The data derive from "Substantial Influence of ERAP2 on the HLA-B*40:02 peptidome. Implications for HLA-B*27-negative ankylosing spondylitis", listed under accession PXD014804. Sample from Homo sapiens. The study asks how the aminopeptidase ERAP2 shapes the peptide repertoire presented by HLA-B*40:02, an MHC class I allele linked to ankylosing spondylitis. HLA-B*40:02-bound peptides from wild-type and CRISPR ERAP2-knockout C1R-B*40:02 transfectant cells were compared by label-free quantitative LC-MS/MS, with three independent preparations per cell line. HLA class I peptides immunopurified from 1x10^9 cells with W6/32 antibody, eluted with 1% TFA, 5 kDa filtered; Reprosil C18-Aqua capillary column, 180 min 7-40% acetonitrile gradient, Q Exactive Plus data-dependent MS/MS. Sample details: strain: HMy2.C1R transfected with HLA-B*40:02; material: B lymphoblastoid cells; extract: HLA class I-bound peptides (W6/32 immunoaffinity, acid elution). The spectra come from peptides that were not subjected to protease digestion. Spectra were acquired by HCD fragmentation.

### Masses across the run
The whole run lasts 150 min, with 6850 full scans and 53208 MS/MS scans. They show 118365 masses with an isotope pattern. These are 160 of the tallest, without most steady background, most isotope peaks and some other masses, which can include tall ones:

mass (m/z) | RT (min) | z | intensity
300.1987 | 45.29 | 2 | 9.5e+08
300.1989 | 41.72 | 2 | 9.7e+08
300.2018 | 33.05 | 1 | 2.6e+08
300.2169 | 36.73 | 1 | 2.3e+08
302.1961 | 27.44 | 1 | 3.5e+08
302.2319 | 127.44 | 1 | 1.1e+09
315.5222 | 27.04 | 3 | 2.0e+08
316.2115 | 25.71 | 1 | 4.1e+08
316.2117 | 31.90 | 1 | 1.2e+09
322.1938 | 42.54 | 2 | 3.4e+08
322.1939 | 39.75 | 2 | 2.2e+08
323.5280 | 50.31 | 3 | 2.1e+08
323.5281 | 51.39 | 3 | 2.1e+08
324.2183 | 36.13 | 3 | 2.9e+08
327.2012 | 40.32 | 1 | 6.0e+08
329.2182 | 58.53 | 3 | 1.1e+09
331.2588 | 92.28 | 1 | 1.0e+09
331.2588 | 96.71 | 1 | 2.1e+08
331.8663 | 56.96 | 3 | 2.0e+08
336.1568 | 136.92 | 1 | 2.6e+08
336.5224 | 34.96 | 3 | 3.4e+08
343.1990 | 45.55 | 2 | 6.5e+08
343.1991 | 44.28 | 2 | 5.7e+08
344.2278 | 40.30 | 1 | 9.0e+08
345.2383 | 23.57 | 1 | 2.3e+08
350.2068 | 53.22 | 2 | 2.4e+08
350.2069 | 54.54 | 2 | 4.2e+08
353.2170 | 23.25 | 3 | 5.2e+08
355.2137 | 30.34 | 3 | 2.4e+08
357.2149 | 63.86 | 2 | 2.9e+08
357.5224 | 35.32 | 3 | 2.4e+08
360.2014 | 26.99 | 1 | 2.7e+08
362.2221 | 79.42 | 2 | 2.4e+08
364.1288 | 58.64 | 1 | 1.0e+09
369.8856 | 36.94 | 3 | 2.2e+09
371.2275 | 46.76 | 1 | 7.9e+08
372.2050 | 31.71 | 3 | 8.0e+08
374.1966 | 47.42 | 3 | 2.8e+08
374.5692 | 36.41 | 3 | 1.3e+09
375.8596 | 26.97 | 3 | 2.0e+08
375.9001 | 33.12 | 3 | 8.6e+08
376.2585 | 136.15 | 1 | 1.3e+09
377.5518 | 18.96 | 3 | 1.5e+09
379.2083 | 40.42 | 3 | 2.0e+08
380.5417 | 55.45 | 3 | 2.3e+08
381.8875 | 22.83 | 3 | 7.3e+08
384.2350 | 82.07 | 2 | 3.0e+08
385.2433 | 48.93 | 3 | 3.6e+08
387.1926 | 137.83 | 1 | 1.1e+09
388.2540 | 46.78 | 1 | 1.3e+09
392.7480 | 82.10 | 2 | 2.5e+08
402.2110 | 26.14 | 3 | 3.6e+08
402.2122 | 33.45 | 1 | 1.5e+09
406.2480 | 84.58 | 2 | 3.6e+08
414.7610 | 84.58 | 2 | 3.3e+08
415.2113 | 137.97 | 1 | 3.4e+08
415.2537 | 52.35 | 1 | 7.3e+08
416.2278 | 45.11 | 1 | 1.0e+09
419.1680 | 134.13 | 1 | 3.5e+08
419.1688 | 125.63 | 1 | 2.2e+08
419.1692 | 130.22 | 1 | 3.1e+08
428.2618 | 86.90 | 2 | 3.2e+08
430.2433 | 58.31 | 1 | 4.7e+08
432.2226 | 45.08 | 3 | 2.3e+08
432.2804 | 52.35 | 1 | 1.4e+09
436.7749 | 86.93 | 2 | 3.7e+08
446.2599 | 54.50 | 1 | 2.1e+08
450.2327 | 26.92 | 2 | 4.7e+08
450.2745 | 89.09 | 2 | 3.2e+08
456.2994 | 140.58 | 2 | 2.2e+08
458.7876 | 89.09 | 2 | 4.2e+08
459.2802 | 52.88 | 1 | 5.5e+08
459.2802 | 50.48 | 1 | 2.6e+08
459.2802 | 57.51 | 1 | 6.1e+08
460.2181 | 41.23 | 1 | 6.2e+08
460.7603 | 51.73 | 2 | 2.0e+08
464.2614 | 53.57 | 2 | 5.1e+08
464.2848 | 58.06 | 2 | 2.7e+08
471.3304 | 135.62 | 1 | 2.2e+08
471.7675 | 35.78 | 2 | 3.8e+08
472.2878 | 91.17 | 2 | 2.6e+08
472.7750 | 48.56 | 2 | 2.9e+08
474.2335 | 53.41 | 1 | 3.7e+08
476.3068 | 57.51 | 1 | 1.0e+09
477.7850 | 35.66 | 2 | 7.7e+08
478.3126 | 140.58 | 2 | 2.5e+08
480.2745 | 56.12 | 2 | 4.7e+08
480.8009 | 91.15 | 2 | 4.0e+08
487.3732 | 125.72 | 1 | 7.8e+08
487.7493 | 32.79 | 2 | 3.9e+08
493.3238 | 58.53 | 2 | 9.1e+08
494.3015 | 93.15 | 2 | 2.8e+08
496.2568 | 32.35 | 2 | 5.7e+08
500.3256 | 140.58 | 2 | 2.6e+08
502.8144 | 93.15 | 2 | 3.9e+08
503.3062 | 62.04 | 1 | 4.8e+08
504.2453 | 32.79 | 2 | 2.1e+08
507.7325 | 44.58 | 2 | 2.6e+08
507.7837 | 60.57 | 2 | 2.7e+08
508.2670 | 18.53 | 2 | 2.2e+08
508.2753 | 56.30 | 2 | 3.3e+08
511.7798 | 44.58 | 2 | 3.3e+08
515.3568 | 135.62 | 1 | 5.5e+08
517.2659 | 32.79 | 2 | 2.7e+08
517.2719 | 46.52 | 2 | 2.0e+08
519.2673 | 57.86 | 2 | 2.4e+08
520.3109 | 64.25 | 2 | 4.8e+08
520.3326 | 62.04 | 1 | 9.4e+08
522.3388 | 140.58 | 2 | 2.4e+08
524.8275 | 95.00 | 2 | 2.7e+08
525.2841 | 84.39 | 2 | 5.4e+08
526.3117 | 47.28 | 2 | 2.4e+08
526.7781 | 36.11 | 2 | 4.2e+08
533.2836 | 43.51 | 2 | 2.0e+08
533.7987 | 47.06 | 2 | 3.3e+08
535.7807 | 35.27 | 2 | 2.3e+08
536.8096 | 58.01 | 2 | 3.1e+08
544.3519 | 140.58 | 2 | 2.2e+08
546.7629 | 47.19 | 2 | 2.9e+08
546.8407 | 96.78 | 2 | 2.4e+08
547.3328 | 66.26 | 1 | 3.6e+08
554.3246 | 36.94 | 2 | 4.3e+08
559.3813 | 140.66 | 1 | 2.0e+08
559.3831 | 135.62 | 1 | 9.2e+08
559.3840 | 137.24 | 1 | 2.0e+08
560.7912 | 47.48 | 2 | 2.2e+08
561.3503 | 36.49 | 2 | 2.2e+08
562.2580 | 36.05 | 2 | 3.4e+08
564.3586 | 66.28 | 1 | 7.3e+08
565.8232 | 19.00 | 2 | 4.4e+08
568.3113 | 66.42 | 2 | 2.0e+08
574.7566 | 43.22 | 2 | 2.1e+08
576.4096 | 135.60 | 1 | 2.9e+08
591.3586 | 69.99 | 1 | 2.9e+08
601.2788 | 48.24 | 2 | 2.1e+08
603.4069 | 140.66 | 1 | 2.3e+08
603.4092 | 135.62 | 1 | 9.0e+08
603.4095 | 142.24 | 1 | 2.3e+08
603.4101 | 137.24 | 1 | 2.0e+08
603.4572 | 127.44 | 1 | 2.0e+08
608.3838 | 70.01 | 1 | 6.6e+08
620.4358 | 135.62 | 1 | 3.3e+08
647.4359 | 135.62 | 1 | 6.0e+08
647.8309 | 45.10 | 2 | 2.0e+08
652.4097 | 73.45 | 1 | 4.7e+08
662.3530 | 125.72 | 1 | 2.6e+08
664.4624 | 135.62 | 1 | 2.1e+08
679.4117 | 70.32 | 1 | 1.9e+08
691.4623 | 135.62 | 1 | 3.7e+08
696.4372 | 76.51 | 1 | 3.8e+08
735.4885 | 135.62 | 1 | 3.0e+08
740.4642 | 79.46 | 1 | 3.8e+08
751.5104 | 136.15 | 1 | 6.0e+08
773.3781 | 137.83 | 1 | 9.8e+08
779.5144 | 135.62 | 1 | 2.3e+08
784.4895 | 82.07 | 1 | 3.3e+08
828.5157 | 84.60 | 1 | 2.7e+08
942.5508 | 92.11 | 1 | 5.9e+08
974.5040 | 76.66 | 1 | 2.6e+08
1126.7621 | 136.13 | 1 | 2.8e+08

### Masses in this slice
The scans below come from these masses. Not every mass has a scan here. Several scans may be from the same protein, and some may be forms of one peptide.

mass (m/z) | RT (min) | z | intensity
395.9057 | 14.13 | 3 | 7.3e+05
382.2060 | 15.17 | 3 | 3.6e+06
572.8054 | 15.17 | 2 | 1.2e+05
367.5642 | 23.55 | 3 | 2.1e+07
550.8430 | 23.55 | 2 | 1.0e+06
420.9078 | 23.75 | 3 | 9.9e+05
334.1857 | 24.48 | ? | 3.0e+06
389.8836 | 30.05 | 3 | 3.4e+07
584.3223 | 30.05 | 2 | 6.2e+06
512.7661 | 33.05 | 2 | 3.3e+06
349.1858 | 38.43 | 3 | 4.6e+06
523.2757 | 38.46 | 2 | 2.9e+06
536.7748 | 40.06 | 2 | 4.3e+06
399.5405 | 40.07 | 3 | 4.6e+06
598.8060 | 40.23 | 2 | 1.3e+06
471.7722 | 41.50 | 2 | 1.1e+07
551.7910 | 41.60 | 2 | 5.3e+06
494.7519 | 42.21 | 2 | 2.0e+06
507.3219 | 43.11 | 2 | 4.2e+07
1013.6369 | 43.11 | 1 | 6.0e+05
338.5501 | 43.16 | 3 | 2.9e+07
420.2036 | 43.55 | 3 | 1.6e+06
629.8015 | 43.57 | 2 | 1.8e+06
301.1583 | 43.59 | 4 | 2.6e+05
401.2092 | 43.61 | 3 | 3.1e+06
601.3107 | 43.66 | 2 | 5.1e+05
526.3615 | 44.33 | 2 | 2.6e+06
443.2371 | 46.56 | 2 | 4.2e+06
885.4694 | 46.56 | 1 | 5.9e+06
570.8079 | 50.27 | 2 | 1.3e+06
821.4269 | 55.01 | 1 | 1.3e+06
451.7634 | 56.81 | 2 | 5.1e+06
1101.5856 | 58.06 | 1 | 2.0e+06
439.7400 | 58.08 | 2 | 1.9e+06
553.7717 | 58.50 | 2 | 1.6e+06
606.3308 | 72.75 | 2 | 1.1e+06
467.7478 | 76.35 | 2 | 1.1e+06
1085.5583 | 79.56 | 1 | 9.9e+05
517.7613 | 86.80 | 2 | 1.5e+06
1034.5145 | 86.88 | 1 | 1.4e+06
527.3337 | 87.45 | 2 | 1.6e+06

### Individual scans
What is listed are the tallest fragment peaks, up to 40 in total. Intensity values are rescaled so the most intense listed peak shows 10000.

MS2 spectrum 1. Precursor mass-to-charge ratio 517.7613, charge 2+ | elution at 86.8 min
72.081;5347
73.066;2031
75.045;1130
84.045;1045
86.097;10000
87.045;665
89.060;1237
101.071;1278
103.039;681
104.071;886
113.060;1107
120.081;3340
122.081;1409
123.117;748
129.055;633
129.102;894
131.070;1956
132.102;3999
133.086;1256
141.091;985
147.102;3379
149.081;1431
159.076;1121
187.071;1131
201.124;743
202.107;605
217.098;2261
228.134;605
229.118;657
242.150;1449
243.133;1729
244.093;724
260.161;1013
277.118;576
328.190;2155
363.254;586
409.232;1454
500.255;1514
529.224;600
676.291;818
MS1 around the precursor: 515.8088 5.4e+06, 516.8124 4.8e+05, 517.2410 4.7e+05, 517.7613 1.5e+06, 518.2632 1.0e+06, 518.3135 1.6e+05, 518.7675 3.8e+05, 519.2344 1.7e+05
Candidate peptides:
- GEGADVFVQI [near certain]
From: Transmembrane and coiled-coil domain-containing protein 4 (TMCO4, Q5TGY1)
Peak assignments: 86.097 -> imm L/I; 72.081 -> imm V; 132.102 -> y1; 120.081 -> imm F; 243.133 -> y2-NH3; 242.150 -> y2-H2O; 101.071 -> imm Q; 187.071 -> b2; 159.076 -> a2; 84.045 -> imm E-H2O; 260.161 -> y2; 676.291 -> b7; 244.093 -> b3; 228.134 -> internal VQ; 529.224 -> b6

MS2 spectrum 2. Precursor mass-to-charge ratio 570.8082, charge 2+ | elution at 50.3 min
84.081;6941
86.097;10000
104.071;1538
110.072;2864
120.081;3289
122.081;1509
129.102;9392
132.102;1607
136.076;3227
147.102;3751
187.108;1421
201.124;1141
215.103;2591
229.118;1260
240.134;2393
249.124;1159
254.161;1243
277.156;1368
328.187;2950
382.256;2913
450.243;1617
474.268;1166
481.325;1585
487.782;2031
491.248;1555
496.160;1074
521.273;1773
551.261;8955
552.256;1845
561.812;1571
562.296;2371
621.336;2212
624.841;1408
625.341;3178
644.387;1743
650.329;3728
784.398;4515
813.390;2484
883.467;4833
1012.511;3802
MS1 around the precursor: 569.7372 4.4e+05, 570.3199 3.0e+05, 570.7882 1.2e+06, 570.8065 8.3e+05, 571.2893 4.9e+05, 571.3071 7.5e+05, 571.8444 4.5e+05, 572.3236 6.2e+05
Candidate peptides:
- KEVYFAERV [near certain]
From: Cysteine-rich protein 1 (CRIP1, P50238)
Peak assignments: 84.081 -> imm K-NH3; 883.467 -> y7; 784.398 -> y6; 1012.511 -> y8; 120.081 -> imm F; 136.076 -> imm Y; 240.134 -> b2-H2O; 562.296 -> precursor-NH3^2; 621.336 -> y5; 474.268 -> y4

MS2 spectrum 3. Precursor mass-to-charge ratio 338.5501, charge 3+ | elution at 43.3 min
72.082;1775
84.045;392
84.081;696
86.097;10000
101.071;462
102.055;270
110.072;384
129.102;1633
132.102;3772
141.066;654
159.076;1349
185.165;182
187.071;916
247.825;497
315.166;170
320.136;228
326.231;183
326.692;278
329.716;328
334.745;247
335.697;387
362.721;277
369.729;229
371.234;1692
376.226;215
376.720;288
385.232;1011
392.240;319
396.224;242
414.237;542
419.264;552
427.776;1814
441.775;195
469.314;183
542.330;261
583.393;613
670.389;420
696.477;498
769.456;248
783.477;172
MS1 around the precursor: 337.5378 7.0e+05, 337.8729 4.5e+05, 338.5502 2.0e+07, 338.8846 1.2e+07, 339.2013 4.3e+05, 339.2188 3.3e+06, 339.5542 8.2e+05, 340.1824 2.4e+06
Candidate peptides:
- GEKVKQVLL [near certain]
From: Flotillin-2 (FLOT2, Q14254)
Peak assignments: 86.097 -> imm L/I; 132.102 -> y1; 72.082 -> imm V; 159.076 -> a2; 385.232 -> b7^2; 187.071 -> b2; 84.081 -> imm K-NH3; 414.237 -> b4; 101.071 -> imm Q; 670.389 -> b6; 84.045 -> imm E-H2O; 335.697 -> b6^2; 376.720 -> b7-NH3^2; 326.692 -> b6-H2O^2; 102.055 -> imm E; 542.330 -> b5; 769.456 -> b7; 396.224 -> b4-H2O; 376.226 -> b7-H2O^2; 441.775 -> b8^2; 469.314 -> internal KQVL; 315.166 -> b3

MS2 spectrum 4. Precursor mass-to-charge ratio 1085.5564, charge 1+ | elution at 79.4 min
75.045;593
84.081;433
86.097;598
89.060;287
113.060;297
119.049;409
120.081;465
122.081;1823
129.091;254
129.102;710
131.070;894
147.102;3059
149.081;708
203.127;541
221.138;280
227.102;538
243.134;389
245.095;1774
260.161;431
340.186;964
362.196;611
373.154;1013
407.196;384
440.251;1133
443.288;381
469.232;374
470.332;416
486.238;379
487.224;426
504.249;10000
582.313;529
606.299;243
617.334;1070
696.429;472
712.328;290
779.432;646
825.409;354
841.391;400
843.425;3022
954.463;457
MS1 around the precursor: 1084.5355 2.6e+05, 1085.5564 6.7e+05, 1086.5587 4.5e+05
Candidate peptides:
- IEPELPM[Oxidation]QL [near certain]
From: Nuclear pore membrane glycoprotein 210 (NUP210, Q8TEM1)
Peak assignments: 504.249 -> y4; 843.425 -> y7; 245.095 -> internal PM[Oxidation]; 440.251 -> y4-CH4SO; 617.334 -> y5; 373.154 -> internal PM[Oxidation]Q; 340.186 -> b3; 779.432 -> y7-CH4SO; 86.097 -> imm L/I; 227.102 -> internal EP; 582.313 -> b5; 954.463 -> b8; 260.161 -> y2; 487.224 -> y4-NH3; 243.134 -> b2; 407.196 -> y3; 486.238 -> y4-H2O; 469.232 -> b4

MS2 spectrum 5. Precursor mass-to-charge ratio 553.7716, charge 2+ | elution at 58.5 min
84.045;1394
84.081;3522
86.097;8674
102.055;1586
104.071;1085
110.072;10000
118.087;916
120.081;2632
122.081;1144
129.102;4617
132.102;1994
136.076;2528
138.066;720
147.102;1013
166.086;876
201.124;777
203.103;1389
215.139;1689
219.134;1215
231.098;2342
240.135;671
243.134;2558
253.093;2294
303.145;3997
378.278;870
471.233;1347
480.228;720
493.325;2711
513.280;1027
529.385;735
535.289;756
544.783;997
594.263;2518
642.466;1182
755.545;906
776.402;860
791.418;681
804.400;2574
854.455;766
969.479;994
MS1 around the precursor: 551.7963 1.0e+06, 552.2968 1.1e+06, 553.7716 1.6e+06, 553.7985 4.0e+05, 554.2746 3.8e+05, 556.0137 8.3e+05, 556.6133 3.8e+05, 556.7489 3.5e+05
Candidate peptides:
- HDVQNPLHF [near certain]
From: Nuclear pore membrane glycoprotein 210 (NUP210, Q8TEM1)
Peak assignments: 110.072 -> imm H; 86.097 -> imm L/I; 303.145 -> y2; 120.081 -> imm F; 804.400 -> b7; 594.263 -> b5; 253.093 -> b2; 84.045 -> imm Q-NH3; 471.233 -> b8^2; 513.280 -> y4; 969.479 -> y8; 166.086 -> y1; 776.402 -> a7; 854.455 -> y7

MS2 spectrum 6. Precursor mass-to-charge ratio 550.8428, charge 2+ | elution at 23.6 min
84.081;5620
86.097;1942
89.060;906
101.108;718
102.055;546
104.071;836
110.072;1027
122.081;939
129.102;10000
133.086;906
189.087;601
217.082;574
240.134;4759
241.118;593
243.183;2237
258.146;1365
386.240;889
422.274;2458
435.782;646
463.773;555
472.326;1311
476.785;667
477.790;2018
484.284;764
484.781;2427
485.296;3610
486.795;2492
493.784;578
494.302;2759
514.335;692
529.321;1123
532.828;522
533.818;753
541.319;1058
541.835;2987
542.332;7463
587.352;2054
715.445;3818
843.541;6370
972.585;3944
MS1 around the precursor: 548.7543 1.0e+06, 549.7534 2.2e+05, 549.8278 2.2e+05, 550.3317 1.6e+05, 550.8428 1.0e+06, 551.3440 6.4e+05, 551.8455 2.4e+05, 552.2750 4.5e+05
Candidate peptides:
- KEKKDRLAL [near certain]
From: Mitochondrial import inner membrane translocase subunit Tim29 (TIMM29, Q9BSF4)
Peak assignments: 542.332 -> precursor-NH3^2; 843.541 -> y7; 84.081 -> imm K-NH3; 240.134 -> b2-H2O; 972.585 -> y8; 715.445 -> y6; 485.296 -> b8^2; 541.835 -> precursor-H2O^2; 486.795 -> y8^2; 422.274 -> y7^2; 587.352 -> y5; 477.790 -> y8-H2O^2; 86.097 -> imm L/I; 258.146 -> b2; 472.326 -> y4; 386.240 -> b3; 101.108 -> a1; 514.335 -> b4; 476.785 -> b8-NH3^2; 241.118 -> b2-NH3; 102.055 -> imm E

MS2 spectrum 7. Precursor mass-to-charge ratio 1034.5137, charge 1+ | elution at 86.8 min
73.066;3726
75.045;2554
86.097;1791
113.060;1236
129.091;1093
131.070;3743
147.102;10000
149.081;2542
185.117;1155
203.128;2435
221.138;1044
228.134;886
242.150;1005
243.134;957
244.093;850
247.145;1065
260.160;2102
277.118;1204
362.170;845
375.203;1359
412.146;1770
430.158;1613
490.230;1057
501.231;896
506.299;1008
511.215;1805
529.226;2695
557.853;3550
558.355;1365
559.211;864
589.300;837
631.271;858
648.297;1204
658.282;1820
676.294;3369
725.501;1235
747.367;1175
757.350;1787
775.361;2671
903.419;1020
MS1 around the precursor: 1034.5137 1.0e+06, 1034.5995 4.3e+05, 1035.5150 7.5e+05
The same neutral mass as scan 1, in a different charge state and at about the same time. The peaks in common include that scan's b3, b6, b7 and y2.
Candidate peptides:
- GEGADVFVQI [near certain]
From: Transmembrane and coiled-coil domain-containing protein 4 (TMCO4, Q5TGY1)
Peak assignments: 676.294 -> b7; 529.226 -> b6; 775.361 -> b8; 260.160 -> y2; 658.282 -> b7-H2O; 511.215 -> b6-H2O; 86.097 -> imm L/I; 757.350 -> b8-H2O; 412.146 -> b5-H2O; 430.158 -> b5; 375.203 -> internal FVQ; 648.297 -> a7; 747.367 -> a8; 903.419 -> b9; 506.299 -> y4; 242.150 -> y2-H2O; 501.231 -> a6; 244.093 -> b3; 362.170 -> internal DVF

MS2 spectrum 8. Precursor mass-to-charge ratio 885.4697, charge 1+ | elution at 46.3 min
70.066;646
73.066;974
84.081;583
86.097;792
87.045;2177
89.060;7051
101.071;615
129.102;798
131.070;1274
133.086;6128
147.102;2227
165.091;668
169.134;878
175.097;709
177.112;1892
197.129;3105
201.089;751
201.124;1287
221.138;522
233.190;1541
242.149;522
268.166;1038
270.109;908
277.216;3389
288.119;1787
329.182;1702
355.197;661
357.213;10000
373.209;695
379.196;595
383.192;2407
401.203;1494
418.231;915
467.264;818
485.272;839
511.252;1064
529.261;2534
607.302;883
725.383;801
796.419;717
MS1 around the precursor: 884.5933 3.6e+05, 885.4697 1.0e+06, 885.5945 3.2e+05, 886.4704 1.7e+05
Candidate peptides:
- AESLQPVAA [near certain]
From: Biorientation of chromosomes in cell division protein 1-like 1 (BOD1L1, Q8NFC6)
Peak assignments: 357.213 -> y4; 529.261 -> b5; 383.192 -> b4-H2O; 288.119 -> b3; 329.182 -> internal SLQ; 401.203 -> b4; 511.252 -> b5-H2O; 268.166 -> internal PVA; 485.272 -> y5; 725.383 -> b7; 86.097 -> imm L/I; 201.089 -> b2; 796.419 -> b8; 373.209 -> a4; 70.066 -> imm P; 101.071 -> imm Q; 242.149 -> y3-H2O

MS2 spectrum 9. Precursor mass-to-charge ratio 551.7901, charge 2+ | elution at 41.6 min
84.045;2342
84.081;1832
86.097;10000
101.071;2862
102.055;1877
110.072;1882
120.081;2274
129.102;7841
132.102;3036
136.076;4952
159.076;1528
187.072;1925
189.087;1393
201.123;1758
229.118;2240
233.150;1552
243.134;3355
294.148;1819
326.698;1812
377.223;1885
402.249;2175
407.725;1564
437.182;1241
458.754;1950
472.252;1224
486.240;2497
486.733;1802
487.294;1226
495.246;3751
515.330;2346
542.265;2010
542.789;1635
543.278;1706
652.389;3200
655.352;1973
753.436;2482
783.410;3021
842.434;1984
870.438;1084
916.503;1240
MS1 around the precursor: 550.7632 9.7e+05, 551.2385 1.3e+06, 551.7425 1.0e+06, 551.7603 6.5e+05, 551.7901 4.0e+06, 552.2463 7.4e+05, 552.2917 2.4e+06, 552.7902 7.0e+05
Candidate peptides:
- GEYTHIRNI [very likely]
From: THO complex subunit 2 (THOC2, Q8NI27)
Peak assignments: 86.097 -> imm L/I; 136.076 -> imm Y; 652.389 -> y5; 132.102 -> y1; 486.240 -> b8^2; 753.436 -> y6; 515.330 -> y4; 84.045 -> imm E-H2O; 229.118 -> y2-NH3; 402.249 -> y3; 458.754 -> y7^2; 187.072 -> b2; 377.223 -> y6^2; 110.072 -> imm H; 102.055 -> imm E; 326.698 -> y5^2; 543.278 -> precursor-NH3^2; 159.076 -> a2; 916.503 -> y7

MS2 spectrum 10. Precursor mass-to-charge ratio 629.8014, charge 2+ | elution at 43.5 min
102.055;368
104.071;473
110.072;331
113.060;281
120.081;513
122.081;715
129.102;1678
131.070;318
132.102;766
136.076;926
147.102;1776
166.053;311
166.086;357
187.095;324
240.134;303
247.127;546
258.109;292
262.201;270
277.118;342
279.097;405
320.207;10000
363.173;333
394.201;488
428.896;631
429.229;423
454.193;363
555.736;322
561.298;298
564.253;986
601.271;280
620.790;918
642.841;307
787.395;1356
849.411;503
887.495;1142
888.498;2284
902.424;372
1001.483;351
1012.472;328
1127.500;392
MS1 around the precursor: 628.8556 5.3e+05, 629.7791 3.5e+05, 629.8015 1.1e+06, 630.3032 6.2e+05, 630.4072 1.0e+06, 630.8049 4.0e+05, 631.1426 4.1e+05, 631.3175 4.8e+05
Candidate peptides:
- KEKYNADYDL [very likely]
From: Metaxin-1 (MTX1, Q13505)
Peak assignments: 564.253 -> b9^2; 136.076 -> imm Y; 620.790 -> precursor-H2O^2; 132.102 -> y1; 247.127 -> y2; 849.411 -> b7; 1127.500 -> b9; 102.055 -> imm E; 1012.472 -> b8; 555.736 -> b9-NH3^2; 240.134 -> b2-H2O

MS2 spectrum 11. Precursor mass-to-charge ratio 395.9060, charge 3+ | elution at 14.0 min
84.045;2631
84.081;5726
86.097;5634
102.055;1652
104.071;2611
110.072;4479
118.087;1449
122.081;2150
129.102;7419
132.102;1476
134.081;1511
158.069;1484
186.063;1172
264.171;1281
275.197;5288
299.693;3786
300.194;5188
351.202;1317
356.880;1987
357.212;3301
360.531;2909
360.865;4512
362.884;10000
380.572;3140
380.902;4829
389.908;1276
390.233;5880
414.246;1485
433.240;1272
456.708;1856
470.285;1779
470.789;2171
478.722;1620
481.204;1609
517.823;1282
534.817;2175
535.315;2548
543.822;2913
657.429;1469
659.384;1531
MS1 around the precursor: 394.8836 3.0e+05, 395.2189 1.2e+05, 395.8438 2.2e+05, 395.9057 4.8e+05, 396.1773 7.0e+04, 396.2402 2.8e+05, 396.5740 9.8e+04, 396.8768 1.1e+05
Candidate peptides:
- REKLKREQV [near certain]
From: Bromodomain and PHD finger-containing protein 3 (BRPF3, Q9ULD4) (or a close relative)
Peak assignments: 390.233 -> precursor-NH3^3; 84.081 -> imm K-NH3; 86.097 -> imm L/I; 84.045 -> imm E-H2O; 535.315 -> b8^2 M+1; 534.817 -> b8^2; 470.789 -> b7^2; 102.055 -> imm E; 659.384 -> y5; 414.246 -> b3; 118.087 -> y1; 264.171 -> b4^2; 389.908 -> precursor-H2O^3

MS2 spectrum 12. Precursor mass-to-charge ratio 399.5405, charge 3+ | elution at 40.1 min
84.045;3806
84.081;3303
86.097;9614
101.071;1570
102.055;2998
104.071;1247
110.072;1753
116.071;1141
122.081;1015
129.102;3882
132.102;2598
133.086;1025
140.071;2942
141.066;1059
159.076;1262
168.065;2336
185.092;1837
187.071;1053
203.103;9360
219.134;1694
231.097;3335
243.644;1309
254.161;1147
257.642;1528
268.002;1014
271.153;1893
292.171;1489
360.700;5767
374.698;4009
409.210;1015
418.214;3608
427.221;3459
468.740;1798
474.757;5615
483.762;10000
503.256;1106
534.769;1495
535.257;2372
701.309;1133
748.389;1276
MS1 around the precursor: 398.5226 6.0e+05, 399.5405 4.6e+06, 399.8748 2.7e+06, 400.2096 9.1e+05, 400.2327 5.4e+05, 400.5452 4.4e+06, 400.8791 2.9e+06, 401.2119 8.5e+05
Candidate peptides:
- TEPRYPPHSL [very likely]
From: Nuclear receptor corepressor 2 (NCOR2, Q9Y618)
Peak assignments: 483.762 -> y8^2; 86.097 -> imm L/I; 203.103 -> a2; 474.757 -> y8-H2O^2; 84.045 -> imm E-H2O; 231.097 -> b2; 102.055 -> imm E; 132.102 -> y1; 110.072 -> imm H; 219.134 -> y2; 748.389 -> internal PRYPPH; 254.161 -> internal PR

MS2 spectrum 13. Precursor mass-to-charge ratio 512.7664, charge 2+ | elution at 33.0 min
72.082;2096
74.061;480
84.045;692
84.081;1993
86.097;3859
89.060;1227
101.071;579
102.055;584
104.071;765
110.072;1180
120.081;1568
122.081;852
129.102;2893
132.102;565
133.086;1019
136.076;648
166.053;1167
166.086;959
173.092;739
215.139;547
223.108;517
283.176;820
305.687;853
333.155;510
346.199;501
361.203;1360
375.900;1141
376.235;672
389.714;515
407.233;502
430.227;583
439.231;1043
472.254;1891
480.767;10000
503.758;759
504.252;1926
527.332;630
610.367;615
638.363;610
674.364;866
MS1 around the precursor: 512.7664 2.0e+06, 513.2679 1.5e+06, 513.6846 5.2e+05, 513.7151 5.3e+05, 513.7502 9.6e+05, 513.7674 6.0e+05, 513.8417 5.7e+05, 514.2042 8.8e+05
Candidate peptides:
- REKLM[Oxidation]QGF [near certain]
From: Histone acetyltransferase type B catalytic subunit (HAT1, O14929)
Peak assignments: 480.767 -> precursor-CH4SO^2; 86.097 -> imm L/I; 84.081 -> imm K-NH3; 504.252 -> precursor-NH3^2; 120.081 -> imm F; 166.086 -> y1; 674.364 -> b5; 503.758 -> precursor-H2O^2; 84.045 -> imm E-H2O; 527.332 -> b4; 610.367 -> b5-CH4SO; 102.055 -> imm E; 430.227 -> b7^2; 101.071 -> imm Q; 223.108 -> y2; 333.155 -> y3-H2O

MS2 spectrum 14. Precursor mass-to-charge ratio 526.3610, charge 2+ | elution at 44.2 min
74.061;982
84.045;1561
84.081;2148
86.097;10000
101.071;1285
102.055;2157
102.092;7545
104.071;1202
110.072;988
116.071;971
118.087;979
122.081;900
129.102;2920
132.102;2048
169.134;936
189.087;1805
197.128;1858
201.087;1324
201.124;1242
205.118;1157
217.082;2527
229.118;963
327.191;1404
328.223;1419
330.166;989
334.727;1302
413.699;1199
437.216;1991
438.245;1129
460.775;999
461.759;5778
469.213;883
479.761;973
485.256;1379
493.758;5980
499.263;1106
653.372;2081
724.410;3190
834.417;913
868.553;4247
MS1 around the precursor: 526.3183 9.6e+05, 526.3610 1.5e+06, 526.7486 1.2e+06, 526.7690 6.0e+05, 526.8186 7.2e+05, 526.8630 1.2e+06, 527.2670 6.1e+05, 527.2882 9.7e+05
Candidate peptides: no reliable match

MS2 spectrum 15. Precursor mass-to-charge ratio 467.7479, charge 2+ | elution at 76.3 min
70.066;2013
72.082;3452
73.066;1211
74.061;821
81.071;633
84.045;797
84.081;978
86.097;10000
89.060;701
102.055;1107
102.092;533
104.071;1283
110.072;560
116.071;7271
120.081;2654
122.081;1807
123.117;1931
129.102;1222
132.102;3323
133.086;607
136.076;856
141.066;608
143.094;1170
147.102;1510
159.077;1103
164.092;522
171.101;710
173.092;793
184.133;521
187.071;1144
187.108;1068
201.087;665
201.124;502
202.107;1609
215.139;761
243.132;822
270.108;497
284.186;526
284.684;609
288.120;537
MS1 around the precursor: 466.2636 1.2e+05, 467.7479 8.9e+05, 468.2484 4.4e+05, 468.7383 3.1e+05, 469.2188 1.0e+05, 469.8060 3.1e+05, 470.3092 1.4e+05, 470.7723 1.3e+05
Candidate peptides: unidentified

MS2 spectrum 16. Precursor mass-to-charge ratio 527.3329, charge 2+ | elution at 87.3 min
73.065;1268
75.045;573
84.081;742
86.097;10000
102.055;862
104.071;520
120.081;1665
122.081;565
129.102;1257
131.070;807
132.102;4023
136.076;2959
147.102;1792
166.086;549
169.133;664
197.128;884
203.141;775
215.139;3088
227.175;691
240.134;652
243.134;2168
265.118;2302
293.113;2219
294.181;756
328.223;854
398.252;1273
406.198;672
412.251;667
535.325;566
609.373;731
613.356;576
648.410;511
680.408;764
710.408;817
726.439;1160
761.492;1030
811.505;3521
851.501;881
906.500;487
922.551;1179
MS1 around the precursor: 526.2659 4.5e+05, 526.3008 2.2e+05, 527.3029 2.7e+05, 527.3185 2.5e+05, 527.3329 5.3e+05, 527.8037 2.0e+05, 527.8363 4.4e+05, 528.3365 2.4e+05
Candidate peptides:
- LEEKLLPVL [near certain]
From: Metaxin-1 (MTX1, Q13505)
Peak assignments: 86.097 -> imm L/I; 132.102 -> y1; 215.139 -> a2; 243.134 -> b2; 726.439 -> b6; 197.128 -> internal PV; 102.055 -> imm E; 328.223 -> y3; 84.081 -> imm K-NH3; 227.175 -> internal LL; 412.251 -> b7^2; 169.133 -> internal PV-CO; 613.356 -> b5
Looks chimeric with: YELLIQKF, charge 2, m/z 527.30; its peaks: 166.086 -> y1; 293.113 -> b2; 294.181 -> y2; 406.198 -> b3; 535.325 -> y4; 648.410 -> y5; 761.492 -> y6

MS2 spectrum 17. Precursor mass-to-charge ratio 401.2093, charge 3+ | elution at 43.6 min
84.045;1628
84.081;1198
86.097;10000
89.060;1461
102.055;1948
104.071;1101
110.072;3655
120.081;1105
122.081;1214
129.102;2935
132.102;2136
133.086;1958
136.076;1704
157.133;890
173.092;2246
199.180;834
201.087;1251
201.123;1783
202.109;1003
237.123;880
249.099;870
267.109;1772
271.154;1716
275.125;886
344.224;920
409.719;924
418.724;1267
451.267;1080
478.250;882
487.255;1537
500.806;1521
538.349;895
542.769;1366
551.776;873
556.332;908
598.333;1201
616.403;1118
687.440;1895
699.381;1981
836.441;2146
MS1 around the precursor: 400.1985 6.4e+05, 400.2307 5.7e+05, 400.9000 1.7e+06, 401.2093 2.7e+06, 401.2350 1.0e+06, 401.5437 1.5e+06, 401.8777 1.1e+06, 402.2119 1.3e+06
Candidate peptides:
- VEHHTFYRL [near certain]
From: Band 4.1-like protein 2 (EPB41L2, O43491)
Peak assignments: 86.097 -> imm L/I; 110.072 -> imm H; 836.441 -> y6; 132.102 -> y1; 699.381 -> y5; 102.055 -> imm E; 201.123 -> a2; 267.109 -> internal EH; 136.076 -> imm Y; 84.045 -> imm E-H2O; 487.255 -> y7^2; 542.769 -> y8-H2O^2; 418.724 -> y6^2; 598.333 -> y4; 120.081 -> imm F; 451.267 -> y3; 409.719 -> y6-H2O^2; 275.125 -> internal HH; 478.250 -> y7-H2O^2; 551.776 -> y8^2; 249.099 -> internal EH-H2O

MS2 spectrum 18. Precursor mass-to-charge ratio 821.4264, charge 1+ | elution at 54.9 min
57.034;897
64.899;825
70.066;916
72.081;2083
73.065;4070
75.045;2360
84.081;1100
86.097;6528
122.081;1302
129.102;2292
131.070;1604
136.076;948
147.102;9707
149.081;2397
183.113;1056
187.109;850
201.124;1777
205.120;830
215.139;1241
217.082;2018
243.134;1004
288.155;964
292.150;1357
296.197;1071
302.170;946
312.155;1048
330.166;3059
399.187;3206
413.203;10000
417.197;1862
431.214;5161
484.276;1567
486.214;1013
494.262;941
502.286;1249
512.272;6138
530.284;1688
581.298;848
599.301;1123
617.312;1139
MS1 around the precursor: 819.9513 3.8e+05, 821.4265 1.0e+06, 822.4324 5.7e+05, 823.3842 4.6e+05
Candidate peptides:
- LESTVSSV [toss-up]
- TDITVSSV [toss-up]
More than one peptide fits the precursor and some of the fragments.
Peak assignments, taking the likeliest candidate: 413.203 -> b4-H2O; 86.097 -> imm L/I; 512.272 -> b5-H2O; 431.214 -> b4; 330.166 -> b3; 72.081 -> imm V; 217.082 -> internal ES; 417.197 -> internal ESTV; 201.124 -> internal TV; 530.284 -> b5; 292.150 -> y3; 502.286 -> a5; 215.139 -> a2; 617.312 -> b6; 599.301 -> b6-H2O; 183.113 -> internal TV-H2O; 243.134 -> b2; 288.155 -> internal STV; 302.170 -> a3; 187.109 -> y2-H2O; 205.120 -> y2

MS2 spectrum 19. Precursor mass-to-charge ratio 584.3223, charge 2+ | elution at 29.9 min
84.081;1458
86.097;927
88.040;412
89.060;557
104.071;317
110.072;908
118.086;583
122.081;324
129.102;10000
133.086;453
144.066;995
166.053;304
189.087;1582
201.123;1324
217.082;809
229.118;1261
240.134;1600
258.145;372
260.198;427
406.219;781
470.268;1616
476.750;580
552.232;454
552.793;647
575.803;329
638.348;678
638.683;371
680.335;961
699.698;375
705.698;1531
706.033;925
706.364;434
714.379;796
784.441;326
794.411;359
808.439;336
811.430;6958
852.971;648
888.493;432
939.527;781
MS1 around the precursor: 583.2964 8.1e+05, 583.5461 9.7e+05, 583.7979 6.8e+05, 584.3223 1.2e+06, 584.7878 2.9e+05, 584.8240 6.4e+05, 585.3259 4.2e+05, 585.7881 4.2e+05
Candidate peptides:
- VEKPPDNQKL [very likely]
From: THO complex subunit 2 (THOC2, Q8NI27)
Peak assignments: 811.430 -> y7; 470.268 -> y8^2; 84.081 -> imm K-NH3; 201.123 -> a2; 229.118 -> b2; 680.335 -> internal PPDNQK; 86.097 -> imm L/I; 714.379 -> y6; 406.219 -> y7^2; 939.527 -> y8; 260.198 -> y2; 88.040 -> imm D; 794.411 -> y7-NH3

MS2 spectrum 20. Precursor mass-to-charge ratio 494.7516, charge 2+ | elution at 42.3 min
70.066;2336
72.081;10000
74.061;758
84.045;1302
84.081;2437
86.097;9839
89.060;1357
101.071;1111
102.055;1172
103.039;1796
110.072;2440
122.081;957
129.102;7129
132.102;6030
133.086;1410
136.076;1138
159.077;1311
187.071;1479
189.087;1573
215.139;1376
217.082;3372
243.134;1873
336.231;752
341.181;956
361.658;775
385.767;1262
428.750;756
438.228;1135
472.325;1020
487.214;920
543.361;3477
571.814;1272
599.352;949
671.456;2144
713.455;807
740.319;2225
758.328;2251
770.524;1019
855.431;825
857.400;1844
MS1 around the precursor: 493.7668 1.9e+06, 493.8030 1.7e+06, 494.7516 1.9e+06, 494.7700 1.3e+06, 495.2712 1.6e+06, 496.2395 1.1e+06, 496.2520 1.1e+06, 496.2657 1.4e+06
Candidate peptides:
- KENDPSSVL [very likely]
From: Ras-related protein Rab-34 (RAB34, Q9BZG1)
Peak assignments: 72.081 -> imm V; 86.097 -> imm L/I; 132.102 -> y1; 84.081 -> imm K-NH3; 70.066 -> imm P; 758.328 -> b7; 740.319 -> b7-H2O; 857.400 -> b8; 84.045 -> imm E-H2O; 102.055 -> imm E; 487.214 -> b4
Looks chimeric with: SEVKALIRA, charge 2, m/z 493.80; its peaks: 217.082 -> b2; 472.325 -> y4; 543.361 -> y5; 671.456 -> y6; 770.524 -> y7

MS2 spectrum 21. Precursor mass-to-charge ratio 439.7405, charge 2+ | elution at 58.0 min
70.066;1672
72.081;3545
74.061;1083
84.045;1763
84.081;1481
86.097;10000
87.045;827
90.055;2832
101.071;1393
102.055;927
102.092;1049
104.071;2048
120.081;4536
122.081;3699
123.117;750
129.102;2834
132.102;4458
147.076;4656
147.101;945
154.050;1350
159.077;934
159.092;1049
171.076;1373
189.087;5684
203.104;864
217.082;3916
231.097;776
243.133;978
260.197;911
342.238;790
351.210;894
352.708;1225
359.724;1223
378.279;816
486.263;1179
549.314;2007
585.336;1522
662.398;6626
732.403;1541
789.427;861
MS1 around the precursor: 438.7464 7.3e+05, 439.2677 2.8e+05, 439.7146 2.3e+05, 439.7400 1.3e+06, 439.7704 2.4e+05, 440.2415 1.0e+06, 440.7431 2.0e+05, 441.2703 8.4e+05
Candidate peptides:
- SEIRVFGA [near certain]
From: Nuclear pore membrane glycoprotein 210 (NUP210, Q8TEM1)
Peak assignments: 86.097 -> imm L/I; 662.398 -> y6; 189.087 -> a2; 147.076 -> y2; 120.081 -> imm F; 217.082 -> b2; 72.081 -> imm V; 90.055 -> y1; 549.314 -> y5; 84.045 -> imm E-H2O; 732.403 -> b6; 585.336 -> b5; 486.263 -> b4; 243.133 -> internal EI; 102.055 -> imm E; 789.427 -> b7

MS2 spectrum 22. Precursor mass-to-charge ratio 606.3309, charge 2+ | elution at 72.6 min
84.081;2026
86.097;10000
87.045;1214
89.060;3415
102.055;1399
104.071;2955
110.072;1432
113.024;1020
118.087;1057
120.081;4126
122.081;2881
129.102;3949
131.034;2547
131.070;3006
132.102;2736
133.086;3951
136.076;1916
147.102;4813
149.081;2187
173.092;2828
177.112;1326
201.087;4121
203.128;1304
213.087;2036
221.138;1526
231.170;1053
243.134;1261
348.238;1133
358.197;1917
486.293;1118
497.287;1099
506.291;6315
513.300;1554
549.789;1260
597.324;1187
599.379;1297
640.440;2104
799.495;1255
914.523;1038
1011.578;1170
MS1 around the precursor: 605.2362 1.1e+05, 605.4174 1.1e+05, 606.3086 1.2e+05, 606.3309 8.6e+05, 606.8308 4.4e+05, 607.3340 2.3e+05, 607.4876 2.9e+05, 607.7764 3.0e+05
Candidate peptides:
- AEPDSILKPEL [near certain]
From: UBX domain-containing protein 6 (UBXN6, Q9BZV1)
Peak assignments: 86.097 -> imm L/I; 506.291 -> y9^2; 201.087 -> b2; 173.092 -> a2; 132.102 -> y1; 84.081 -> imm K-NH3; 358.197 -> y3; 102.055 -> imm E; 599.379 -> y5; 243.134 -> y2-H2O; 799.495 -> y7; 597.324 -> precursor-H2O^2; 1011.578 -> y9; 486.293 -> y4; 497.287 -> y9-H2O^2; 914.523 -> y8

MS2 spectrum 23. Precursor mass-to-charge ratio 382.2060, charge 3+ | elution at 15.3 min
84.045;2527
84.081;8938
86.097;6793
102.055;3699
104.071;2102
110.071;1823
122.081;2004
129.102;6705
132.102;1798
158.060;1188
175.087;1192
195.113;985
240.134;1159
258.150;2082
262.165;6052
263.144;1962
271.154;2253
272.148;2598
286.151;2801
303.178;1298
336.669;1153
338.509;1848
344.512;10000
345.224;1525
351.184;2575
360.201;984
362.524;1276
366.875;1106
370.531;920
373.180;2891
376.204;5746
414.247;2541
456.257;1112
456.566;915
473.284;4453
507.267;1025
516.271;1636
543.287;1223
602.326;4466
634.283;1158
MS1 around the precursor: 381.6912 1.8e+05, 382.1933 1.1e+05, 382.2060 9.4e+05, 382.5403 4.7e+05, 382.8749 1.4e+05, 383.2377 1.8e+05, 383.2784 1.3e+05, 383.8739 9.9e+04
Candidate peptides:
- REKEEQRGL [near certain]
From: UBX domain-containing protein 6 (UBXN6, Q9BZV1)
Peak assignments: 84.081 -> imm K-NH3; 86.097 -> imm L/I; 376.204 -> precursor-H2O^3; 602.326 -> y5; 473.284 -> y4; 102.055 -> imm E; 286.151 -> b2; 272.148 -> b4^2; 414.247 -> b3; 84.045 -> imm E-H2O; 263.144 -> b4-H2O^2; 132.102 -> y1; 345.224 -> y3; 543.287 -> b4; 336.669 -> b5^2; 456.257 -> y4-NH3

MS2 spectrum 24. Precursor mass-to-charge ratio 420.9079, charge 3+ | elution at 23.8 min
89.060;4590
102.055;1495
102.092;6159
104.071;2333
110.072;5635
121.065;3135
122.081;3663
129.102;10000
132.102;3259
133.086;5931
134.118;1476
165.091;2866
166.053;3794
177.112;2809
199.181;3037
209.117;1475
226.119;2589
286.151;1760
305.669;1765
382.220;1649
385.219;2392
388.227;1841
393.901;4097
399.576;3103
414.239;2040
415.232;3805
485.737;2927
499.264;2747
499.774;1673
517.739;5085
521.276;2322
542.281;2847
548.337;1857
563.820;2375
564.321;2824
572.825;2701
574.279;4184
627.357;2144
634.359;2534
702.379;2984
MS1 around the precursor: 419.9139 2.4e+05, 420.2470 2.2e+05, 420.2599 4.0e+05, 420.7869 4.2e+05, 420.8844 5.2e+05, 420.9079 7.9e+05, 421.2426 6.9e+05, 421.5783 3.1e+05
Candidate peptides:
- REVNKLKVQM[Oxidation] [near certain]
From: THO complex subunit 2 (THOC2, Q8NI27)
Peak assignments: 415.232 -> precursor-NH3^3; 166.053 -> y1; 399.576 -> precursor-CH4SO^3; 499.264 -> b4; 634.359 -> y5; 385.219 -> b3; 521.276 -> y4; 627.357 -> b5; 548.337 -> b9^2; 305.669 -> b5-NH3^2; 286.151 -> b2; 102.055 -> imm E

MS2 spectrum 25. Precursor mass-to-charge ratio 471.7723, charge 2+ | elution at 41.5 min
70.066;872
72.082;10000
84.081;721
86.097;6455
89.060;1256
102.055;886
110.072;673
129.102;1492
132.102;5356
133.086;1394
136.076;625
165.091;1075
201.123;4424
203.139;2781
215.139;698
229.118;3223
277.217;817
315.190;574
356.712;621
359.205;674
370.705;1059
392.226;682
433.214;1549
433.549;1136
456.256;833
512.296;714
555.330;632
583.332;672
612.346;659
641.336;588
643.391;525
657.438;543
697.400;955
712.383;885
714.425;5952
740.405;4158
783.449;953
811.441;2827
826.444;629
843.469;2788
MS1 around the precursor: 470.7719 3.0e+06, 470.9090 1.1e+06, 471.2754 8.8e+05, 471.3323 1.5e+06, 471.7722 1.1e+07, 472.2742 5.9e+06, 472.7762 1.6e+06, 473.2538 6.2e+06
Candidate peptides:
- VEARVGQAL [near certain]
From: Nuclear pore membrane glycoprotein 210 (NUP210, Q8TEM1)
Peak assignments: 72.082 -> imm V; 86.097 -> imm L/I; 714.425 -> y7; 132.102 -> y1; 201.123 -> a2; 740.405 -> b7; 229.118 -> b2; 811.441 -> b8; 843.469 -> y8; 203.139 -> y2; 370.705 -> b7^2; 697.400 -> y7-NH3; 783.449 -> a8; 102.055 -> imm E; 456.256 -> b4; 612.346 -> b6; 555.330 -> b5; 826.444 -> y8-NH3; 643.391 -> y6

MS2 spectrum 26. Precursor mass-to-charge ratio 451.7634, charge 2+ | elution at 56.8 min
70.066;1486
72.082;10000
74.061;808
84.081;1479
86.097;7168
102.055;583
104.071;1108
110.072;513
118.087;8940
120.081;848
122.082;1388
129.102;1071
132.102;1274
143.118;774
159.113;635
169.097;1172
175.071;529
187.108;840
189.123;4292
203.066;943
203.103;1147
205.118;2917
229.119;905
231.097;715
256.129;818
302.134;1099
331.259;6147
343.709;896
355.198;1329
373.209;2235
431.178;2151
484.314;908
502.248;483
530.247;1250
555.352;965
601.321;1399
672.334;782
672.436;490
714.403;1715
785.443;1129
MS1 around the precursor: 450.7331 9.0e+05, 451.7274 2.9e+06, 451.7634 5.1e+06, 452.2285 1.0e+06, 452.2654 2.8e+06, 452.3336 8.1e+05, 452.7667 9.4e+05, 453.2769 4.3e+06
Candidate peptides:
- TEKELLAV [very likely]
From: Flotillin-2 (FLOT2, Q14254)
Peak assignments: 72.082 -> imm V; 118.087 -> y1; 86.097 -> imm L/I; 189.123 -> y2; 714.403 -> b6; 84.081 -> imm K-NH3; 601.321 -> b5; 203.103 -> a2; 785.443 -> b7; 484.314 -> internal KELL; 74.061 -> a1; 231.097 -> b2; 102.055 -> imm E; 672.436 -> y6

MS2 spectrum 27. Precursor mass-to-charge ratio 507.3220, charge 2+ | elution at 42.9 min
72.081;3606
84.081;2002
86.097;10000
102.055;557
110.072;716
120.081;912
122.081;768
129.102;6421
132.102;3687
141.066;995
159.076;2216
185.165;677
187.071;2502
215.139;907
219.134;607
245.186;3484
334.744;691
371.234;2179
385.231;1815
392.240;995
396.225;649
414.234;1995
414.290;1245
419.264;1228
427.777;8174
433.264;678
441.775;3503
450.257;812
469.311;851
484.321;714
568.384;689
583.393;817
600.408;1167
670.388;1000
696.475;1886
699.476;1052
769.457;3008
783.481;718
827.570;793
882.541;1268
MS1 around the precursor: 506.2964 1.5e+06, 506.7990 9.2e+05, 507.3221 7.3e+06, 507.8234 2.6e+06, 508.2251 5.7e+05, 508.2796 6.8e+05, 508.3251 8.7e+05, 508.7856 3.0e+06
The same neutral mass as scan 3, at another charge and at about the same time. The peaks in common include scan 3's b2, b4, b6, b7, b7^2, b8^2 and y1.
Candidate peptides:
- GEKVKQVLL [near certain]
From: Flotillin-2 (FLOT2, Q14254)
Peak assignments: 86.097 -> imm L/I; 132.102 -> y1; 72.081 -> imm V; 441.775 -> b8^2; 245.186 -> y2; 769.457 -> b7; 187.071 -> b2; 159.076 -> a2; 84.081 -> imm K-NH3; 414.234 -> b4; 385.231 -> b7^2; 882.541 -> b8; 414.290 -> y7^2; 600.408 -> y5; 699.476 -> y6; 670.388 -> b6; 469.311 -> internal KQVL; 827.570 -> y7; 484.321 -> internal KVKQ; 433.264 -> b8-NH3^2; 396.225 -> b4-H2O; 102.055 -> imm E

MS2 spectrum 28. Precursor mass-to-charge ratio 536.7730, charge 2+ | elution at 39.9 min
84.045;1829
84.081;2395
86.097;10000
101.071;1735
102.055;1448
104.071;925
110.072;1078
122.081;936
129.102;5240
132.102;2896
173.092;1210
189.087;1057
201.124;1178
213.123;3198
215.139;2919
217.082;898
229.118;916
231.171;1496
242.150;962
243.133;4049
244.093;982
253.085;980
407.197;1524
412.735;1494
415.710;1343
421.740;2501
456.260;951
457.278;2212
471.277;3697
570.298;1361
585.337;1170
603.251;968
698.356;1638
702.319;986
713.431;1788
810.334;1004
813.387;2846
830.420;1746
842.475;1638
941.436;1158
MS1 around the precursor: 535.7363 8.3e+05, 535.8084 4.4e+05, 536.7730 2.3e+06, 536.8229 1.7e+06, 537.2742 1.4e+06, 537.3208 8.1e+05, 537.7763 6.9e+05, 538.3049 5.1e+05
Candidate peptides:
- GERLNQDQL [very likely]
Peak assignments: 86.097 -> imm L/I; 243.133 -> y2-NH3; 132.102 -> y1; 813.387 -> b7; 84.045 -> imm E-H2O; 101.071 -> imm Q; 698.356 -> b6; 407.197 -> b7^2; 102.055 -> imm E; 570.298 -> b5; 941.436 -> b8; 242.150 -> y2-H2O; 456.260 -> b4

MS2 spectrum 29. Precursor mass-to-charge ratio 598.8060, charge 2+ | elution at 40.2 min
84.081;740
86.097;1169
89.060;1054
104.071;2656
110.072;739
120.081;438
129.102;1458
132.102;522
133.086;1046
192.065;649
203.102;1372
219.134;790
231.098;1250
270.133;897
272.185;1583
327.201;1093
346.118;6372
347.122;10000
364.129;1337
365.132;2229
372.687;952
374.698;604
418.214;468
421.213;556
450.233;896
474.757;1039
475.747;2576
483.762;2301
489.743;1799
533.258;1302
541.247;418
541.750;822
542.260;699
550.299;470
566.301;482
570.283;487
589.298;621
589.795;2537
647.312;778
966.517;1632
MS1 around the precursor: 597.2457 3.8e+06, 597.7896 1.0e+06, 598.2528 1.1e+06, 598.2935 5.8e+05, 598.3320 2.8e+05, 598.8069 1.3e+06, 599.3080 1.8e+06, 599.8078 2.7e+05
Same neutral mass as scan 12, in a different charge state and at about the same time. Recurring here: scan 12's b2, y1, y2 and y8^2.
Candidate peptides:
- TEPRYPPHSL [near certain]
From: Nuclear receptor corepressor 2 (NCOR2, Q9Y618)
Peak assignments: 589.795 -> precursor-H2O^2; 483.762 -> y8^2; 489.743 -> b8^2; 966.517 -> y8; 203.102 -> a2; 533.258 -> b9^2; 231.098 -> b2; 86.097 -> imm L/I; 474.757 -> y8-H2O^2; 372.687 -> b6^2; 219.134 -> y2; 647.312 -> b5; 110.072 -> imm H; 421.213 -> b7^2; 132.102 -> y1; 550.299 -> y5

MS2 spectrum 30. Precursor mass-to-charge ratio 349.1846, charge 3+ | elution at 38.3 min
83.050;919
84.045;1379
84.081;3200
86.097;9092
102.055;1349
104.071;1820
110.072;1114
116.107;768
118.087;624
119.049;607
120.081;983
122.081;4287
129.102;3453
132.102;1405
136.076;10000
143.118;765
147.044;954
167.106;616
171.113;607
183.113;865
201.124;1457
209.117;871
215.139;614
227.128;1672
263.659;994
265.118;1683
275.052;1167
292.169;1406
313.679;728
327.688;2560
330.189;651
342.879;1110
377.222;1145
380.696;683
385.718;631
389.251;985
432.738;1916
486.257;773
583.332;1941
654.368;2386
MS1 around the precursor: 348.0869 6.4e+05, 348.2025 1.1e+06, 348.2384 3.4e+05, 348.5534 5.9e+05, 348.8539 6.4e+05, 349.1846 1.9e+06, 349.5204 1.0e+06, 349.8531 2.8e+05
Candidate peptides:
- YEVAGHLRT [near certain]
From: Nuclear pore membrane glycoprotein 210 (NUP210, Q8TEM1)
Peak assignments: 136.076 -> imm Y; 86.097 -> imm L/I; 327.688 -> y6^2; 654.368 -> y6; 583.332 -> y5; 432.738 -> y8-H2O^2; 265.118 -> a2; 292.169 -> y5^2; 84.045 -> imm E-H2O; 102.055 -> y1-H2O; 377.222 -> y7^2; 110.072 -> imm H; 263.659 -> y4^2; 389.251 -> y3; 143.118 -> internal VA-CO; 171.113 -> internal VA

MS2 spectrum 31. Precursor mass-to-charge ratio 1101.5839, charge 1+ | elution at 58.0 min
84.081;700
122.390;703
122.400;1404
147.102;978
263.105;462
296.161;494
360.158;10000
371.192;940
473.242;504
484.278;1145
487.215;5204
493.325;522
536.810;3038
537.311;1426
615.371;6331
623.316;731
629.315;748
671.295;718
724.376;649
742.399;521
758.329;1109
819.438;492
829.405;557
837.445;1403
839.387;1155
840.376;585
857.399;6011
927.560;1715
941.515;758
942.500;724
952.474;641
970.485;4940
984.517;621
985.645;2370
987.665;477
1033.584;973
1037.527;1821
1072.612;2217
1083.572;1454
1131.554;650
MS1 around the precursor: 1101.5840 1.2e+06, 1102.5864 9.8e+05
Against scan 20, this peptide measures about 113.09 Da heavier. Recurring here: that scan's b4, b7 and b8.
Candidate peptides:
- KENDPSSVLL [near certain]
From: Ras-related protein Rab-34 (RAB34, Q9BZG1)
Peak assignments: 615.371 -> y6; 857.399 -> b8; 487.215 -> b4; 970.485 -> b9; 1083.572 -> precursor-H2O; 839.387 -> b8-H2O; 484.278 -> internal PSSVL; 758.329 -> b7; 371.192 -> internal PSSV; 671.295 -> b6; 84.081 -> imm K-NH3; 952.474 -> b9-H2O; 840.376 -> b8-NH3; 829.405 -> a8

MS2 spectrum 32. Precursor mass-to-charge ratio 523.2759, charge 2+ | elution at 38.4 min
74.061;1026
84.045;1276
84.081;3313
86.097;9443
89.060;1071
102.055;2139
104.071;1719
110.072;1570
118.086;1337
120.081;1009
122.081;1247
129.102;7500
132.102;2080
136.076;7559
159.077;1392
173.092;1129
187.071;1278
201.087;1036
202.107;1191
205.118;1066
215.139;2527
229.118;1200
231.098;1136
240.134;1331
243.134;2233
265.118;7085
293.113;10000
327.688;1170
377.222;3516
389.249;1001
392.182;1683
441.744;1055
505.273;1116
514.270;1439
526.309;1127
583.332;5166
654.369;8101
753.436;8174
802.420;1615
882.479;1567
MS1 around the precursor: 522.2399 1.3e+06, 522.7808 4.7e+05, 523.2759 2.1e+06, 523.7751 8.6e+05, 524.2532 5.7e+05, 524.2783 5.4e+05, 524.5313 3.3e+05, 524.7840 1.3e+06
The same neutral mass as scan 30, at another charge and at about the same time. Shared peaks include scan 30's y3, y5, y6, y6^2 and y7^2.
Candidate peptides:
- YEVAGHLRT [near certain]
From: Nuclear pore membrane glycoprotein 210 (NUP210, Q8TEM1)
Peak assignments: 293.113 -> b2; 86.097 -> imm L/I; 753.436 -> y7; 654.369 -> y6; 136.076 -> imm Y; 265.118 -> a2; 583.332 -> y5; 377.222 -> y7^2; 102.055 -> y1-H2O; 392.182 -> b3; 110.072 -> imm H; 882.479 -> y8; 514.270 -> precursor-H2O^2; 84.045 -> imm E-H2O; 229.118 -> internal EV; 327.688 -> y6^2; 526.309 -> y4; 441.744 -> y8^2; 74.061 -> imm T; 389.249 -> y3

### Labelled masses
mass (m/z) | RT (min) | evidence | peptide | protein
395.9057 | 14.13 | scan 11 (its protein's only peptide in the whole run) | REKLKREQV | BRPF3 (or a close relative) (rests on one peptide)
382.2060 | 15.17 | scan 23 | REKEEQRGL | UBXN6
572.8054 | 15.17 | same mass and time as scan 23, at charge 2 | REKEEQRGL | UBXN6
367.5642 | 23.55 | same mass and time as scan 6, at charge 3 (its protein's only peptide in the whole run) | KEKKDRLAL | TIMM29 (rests on one peptide)
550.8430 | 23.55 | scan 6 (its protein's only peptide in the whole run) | KEKKDRLAL | TIMM29 (rests on one peptide)
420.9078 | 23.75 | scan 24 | REVNKLKVQM[Oxidation] | THOC2
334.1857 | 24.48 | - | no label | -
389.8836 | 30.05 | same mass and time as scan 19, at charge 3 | VEKPPDNQKL | THOC2
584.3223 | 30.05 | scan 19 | VEKPPDNQKL | THOC2
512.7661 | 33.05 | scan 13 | REKLM[Oxidation]QGF | HAT1
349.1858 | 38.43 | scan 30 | YEVAGHLRT | NUP210
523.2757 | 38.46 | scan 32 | YEVAGHLRT | NUP210
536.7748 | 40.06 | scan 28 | GERLNQDQL | -
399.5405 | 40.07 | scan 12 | TEPRYPPHSL | NCOR2
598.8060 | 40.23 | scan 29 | TEPRYPPHSL | NCOR2
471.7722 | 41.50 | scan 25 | VEARVGQAL | NUP210
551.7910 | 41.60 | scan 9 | GEYTHIRNI | THOC2
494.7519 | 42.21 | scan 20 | KENDPSSVL | RAB34
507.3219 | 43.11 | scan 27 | GEKVKQVLL | FLOT2
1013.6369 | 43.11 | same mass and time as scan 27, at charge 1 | GEKVKQVLL | FLOT2
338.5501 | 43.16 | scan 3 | GEKVKQVLL | FLOT2
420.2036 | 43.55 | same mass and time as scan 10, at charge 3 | KEKYNADYDL | MTX1
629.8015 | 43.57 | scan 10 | KEKYNADYDL | MTX1
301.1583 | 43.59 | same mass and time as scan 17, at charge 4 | VEHHTFYRL | EPB41L2
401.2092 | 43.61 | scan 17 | VEHHTFYRL | EPB41L2
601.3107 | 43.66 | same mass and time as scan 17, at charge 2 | VEHHTFYRL | EPB41L2
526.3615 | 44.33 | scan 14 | no label | -
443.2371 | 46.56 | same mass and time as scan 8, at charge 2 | AESLQPVAA | BOD1L1
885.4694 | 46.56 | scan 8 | AESLQPVAA | BOD1L1
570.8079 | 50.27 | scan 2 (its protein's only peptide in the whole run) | KEVYFAERV | CRIP1 (rests on one peptide)
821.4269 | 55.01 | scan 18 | LESTVSSV (only a guess) | -
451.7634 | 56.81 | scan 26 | TEKELLAV | FLOT2
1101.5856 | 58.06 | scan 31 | KENDPSSVLL | RAB34
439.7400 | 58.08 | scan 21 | SEIRVFGA | NUP210
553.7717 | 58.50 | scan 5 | HDVQNPLHF | NUP210
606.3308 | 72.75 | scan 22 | AEPDSILKPEL | UBXN6
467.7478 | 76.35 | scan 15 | no label | -
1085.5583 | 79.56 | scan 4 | IEPELPM[Oxidation]QL | NUP210
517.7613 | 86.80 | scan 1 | GEGADVFVQI | TMCO4
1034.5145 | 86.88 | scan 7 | GEGADVFVQI | TMCO4
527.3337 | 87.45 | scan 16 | LEEKLLPVL | MTX1

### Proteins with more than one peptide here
- Scans 3, 26 and 27: 2 peptides of Flotillin-2 (FLOT2, Q14254). These scans cover residues 79-86 and 303-311 of its 428 residues.
- Scans 4, 5, 21, 25, 30 and 32: 5 peptides of Nuclear pore membrane glycoprotein 210 (NUP210, Q8TEM1). These scans cover residues 517-525, 545-553, 819-827, 1537-1545 and 1707-1714 of its 1887 residues.
- Scans 9, 19 and 24: 3 peptides of THO complex subunit 2 (THOC2, Q8NI27). These scans cover residues 337-346, 901-910 and 1115-1123 of its 1593 residues.
- Scans 10 and 16: 2 peptides of Metaxin-1 (MTX1, Q13505). These scans cover residues 225-234 and 249-257 of its 466 residues.
- Scans 20 and 31: 2 peptides of Ras-related protein Rab-34 (RAB34, Q9BZG1). These scans cover residues 152-161 of its 259 residues.
- Scans 22 and 23: 2 peptides of UBX domain-containing protein 6 (UBXN6, Q9BZV1). These scans cover residues 323-331 and 423-433 of its 441 residues.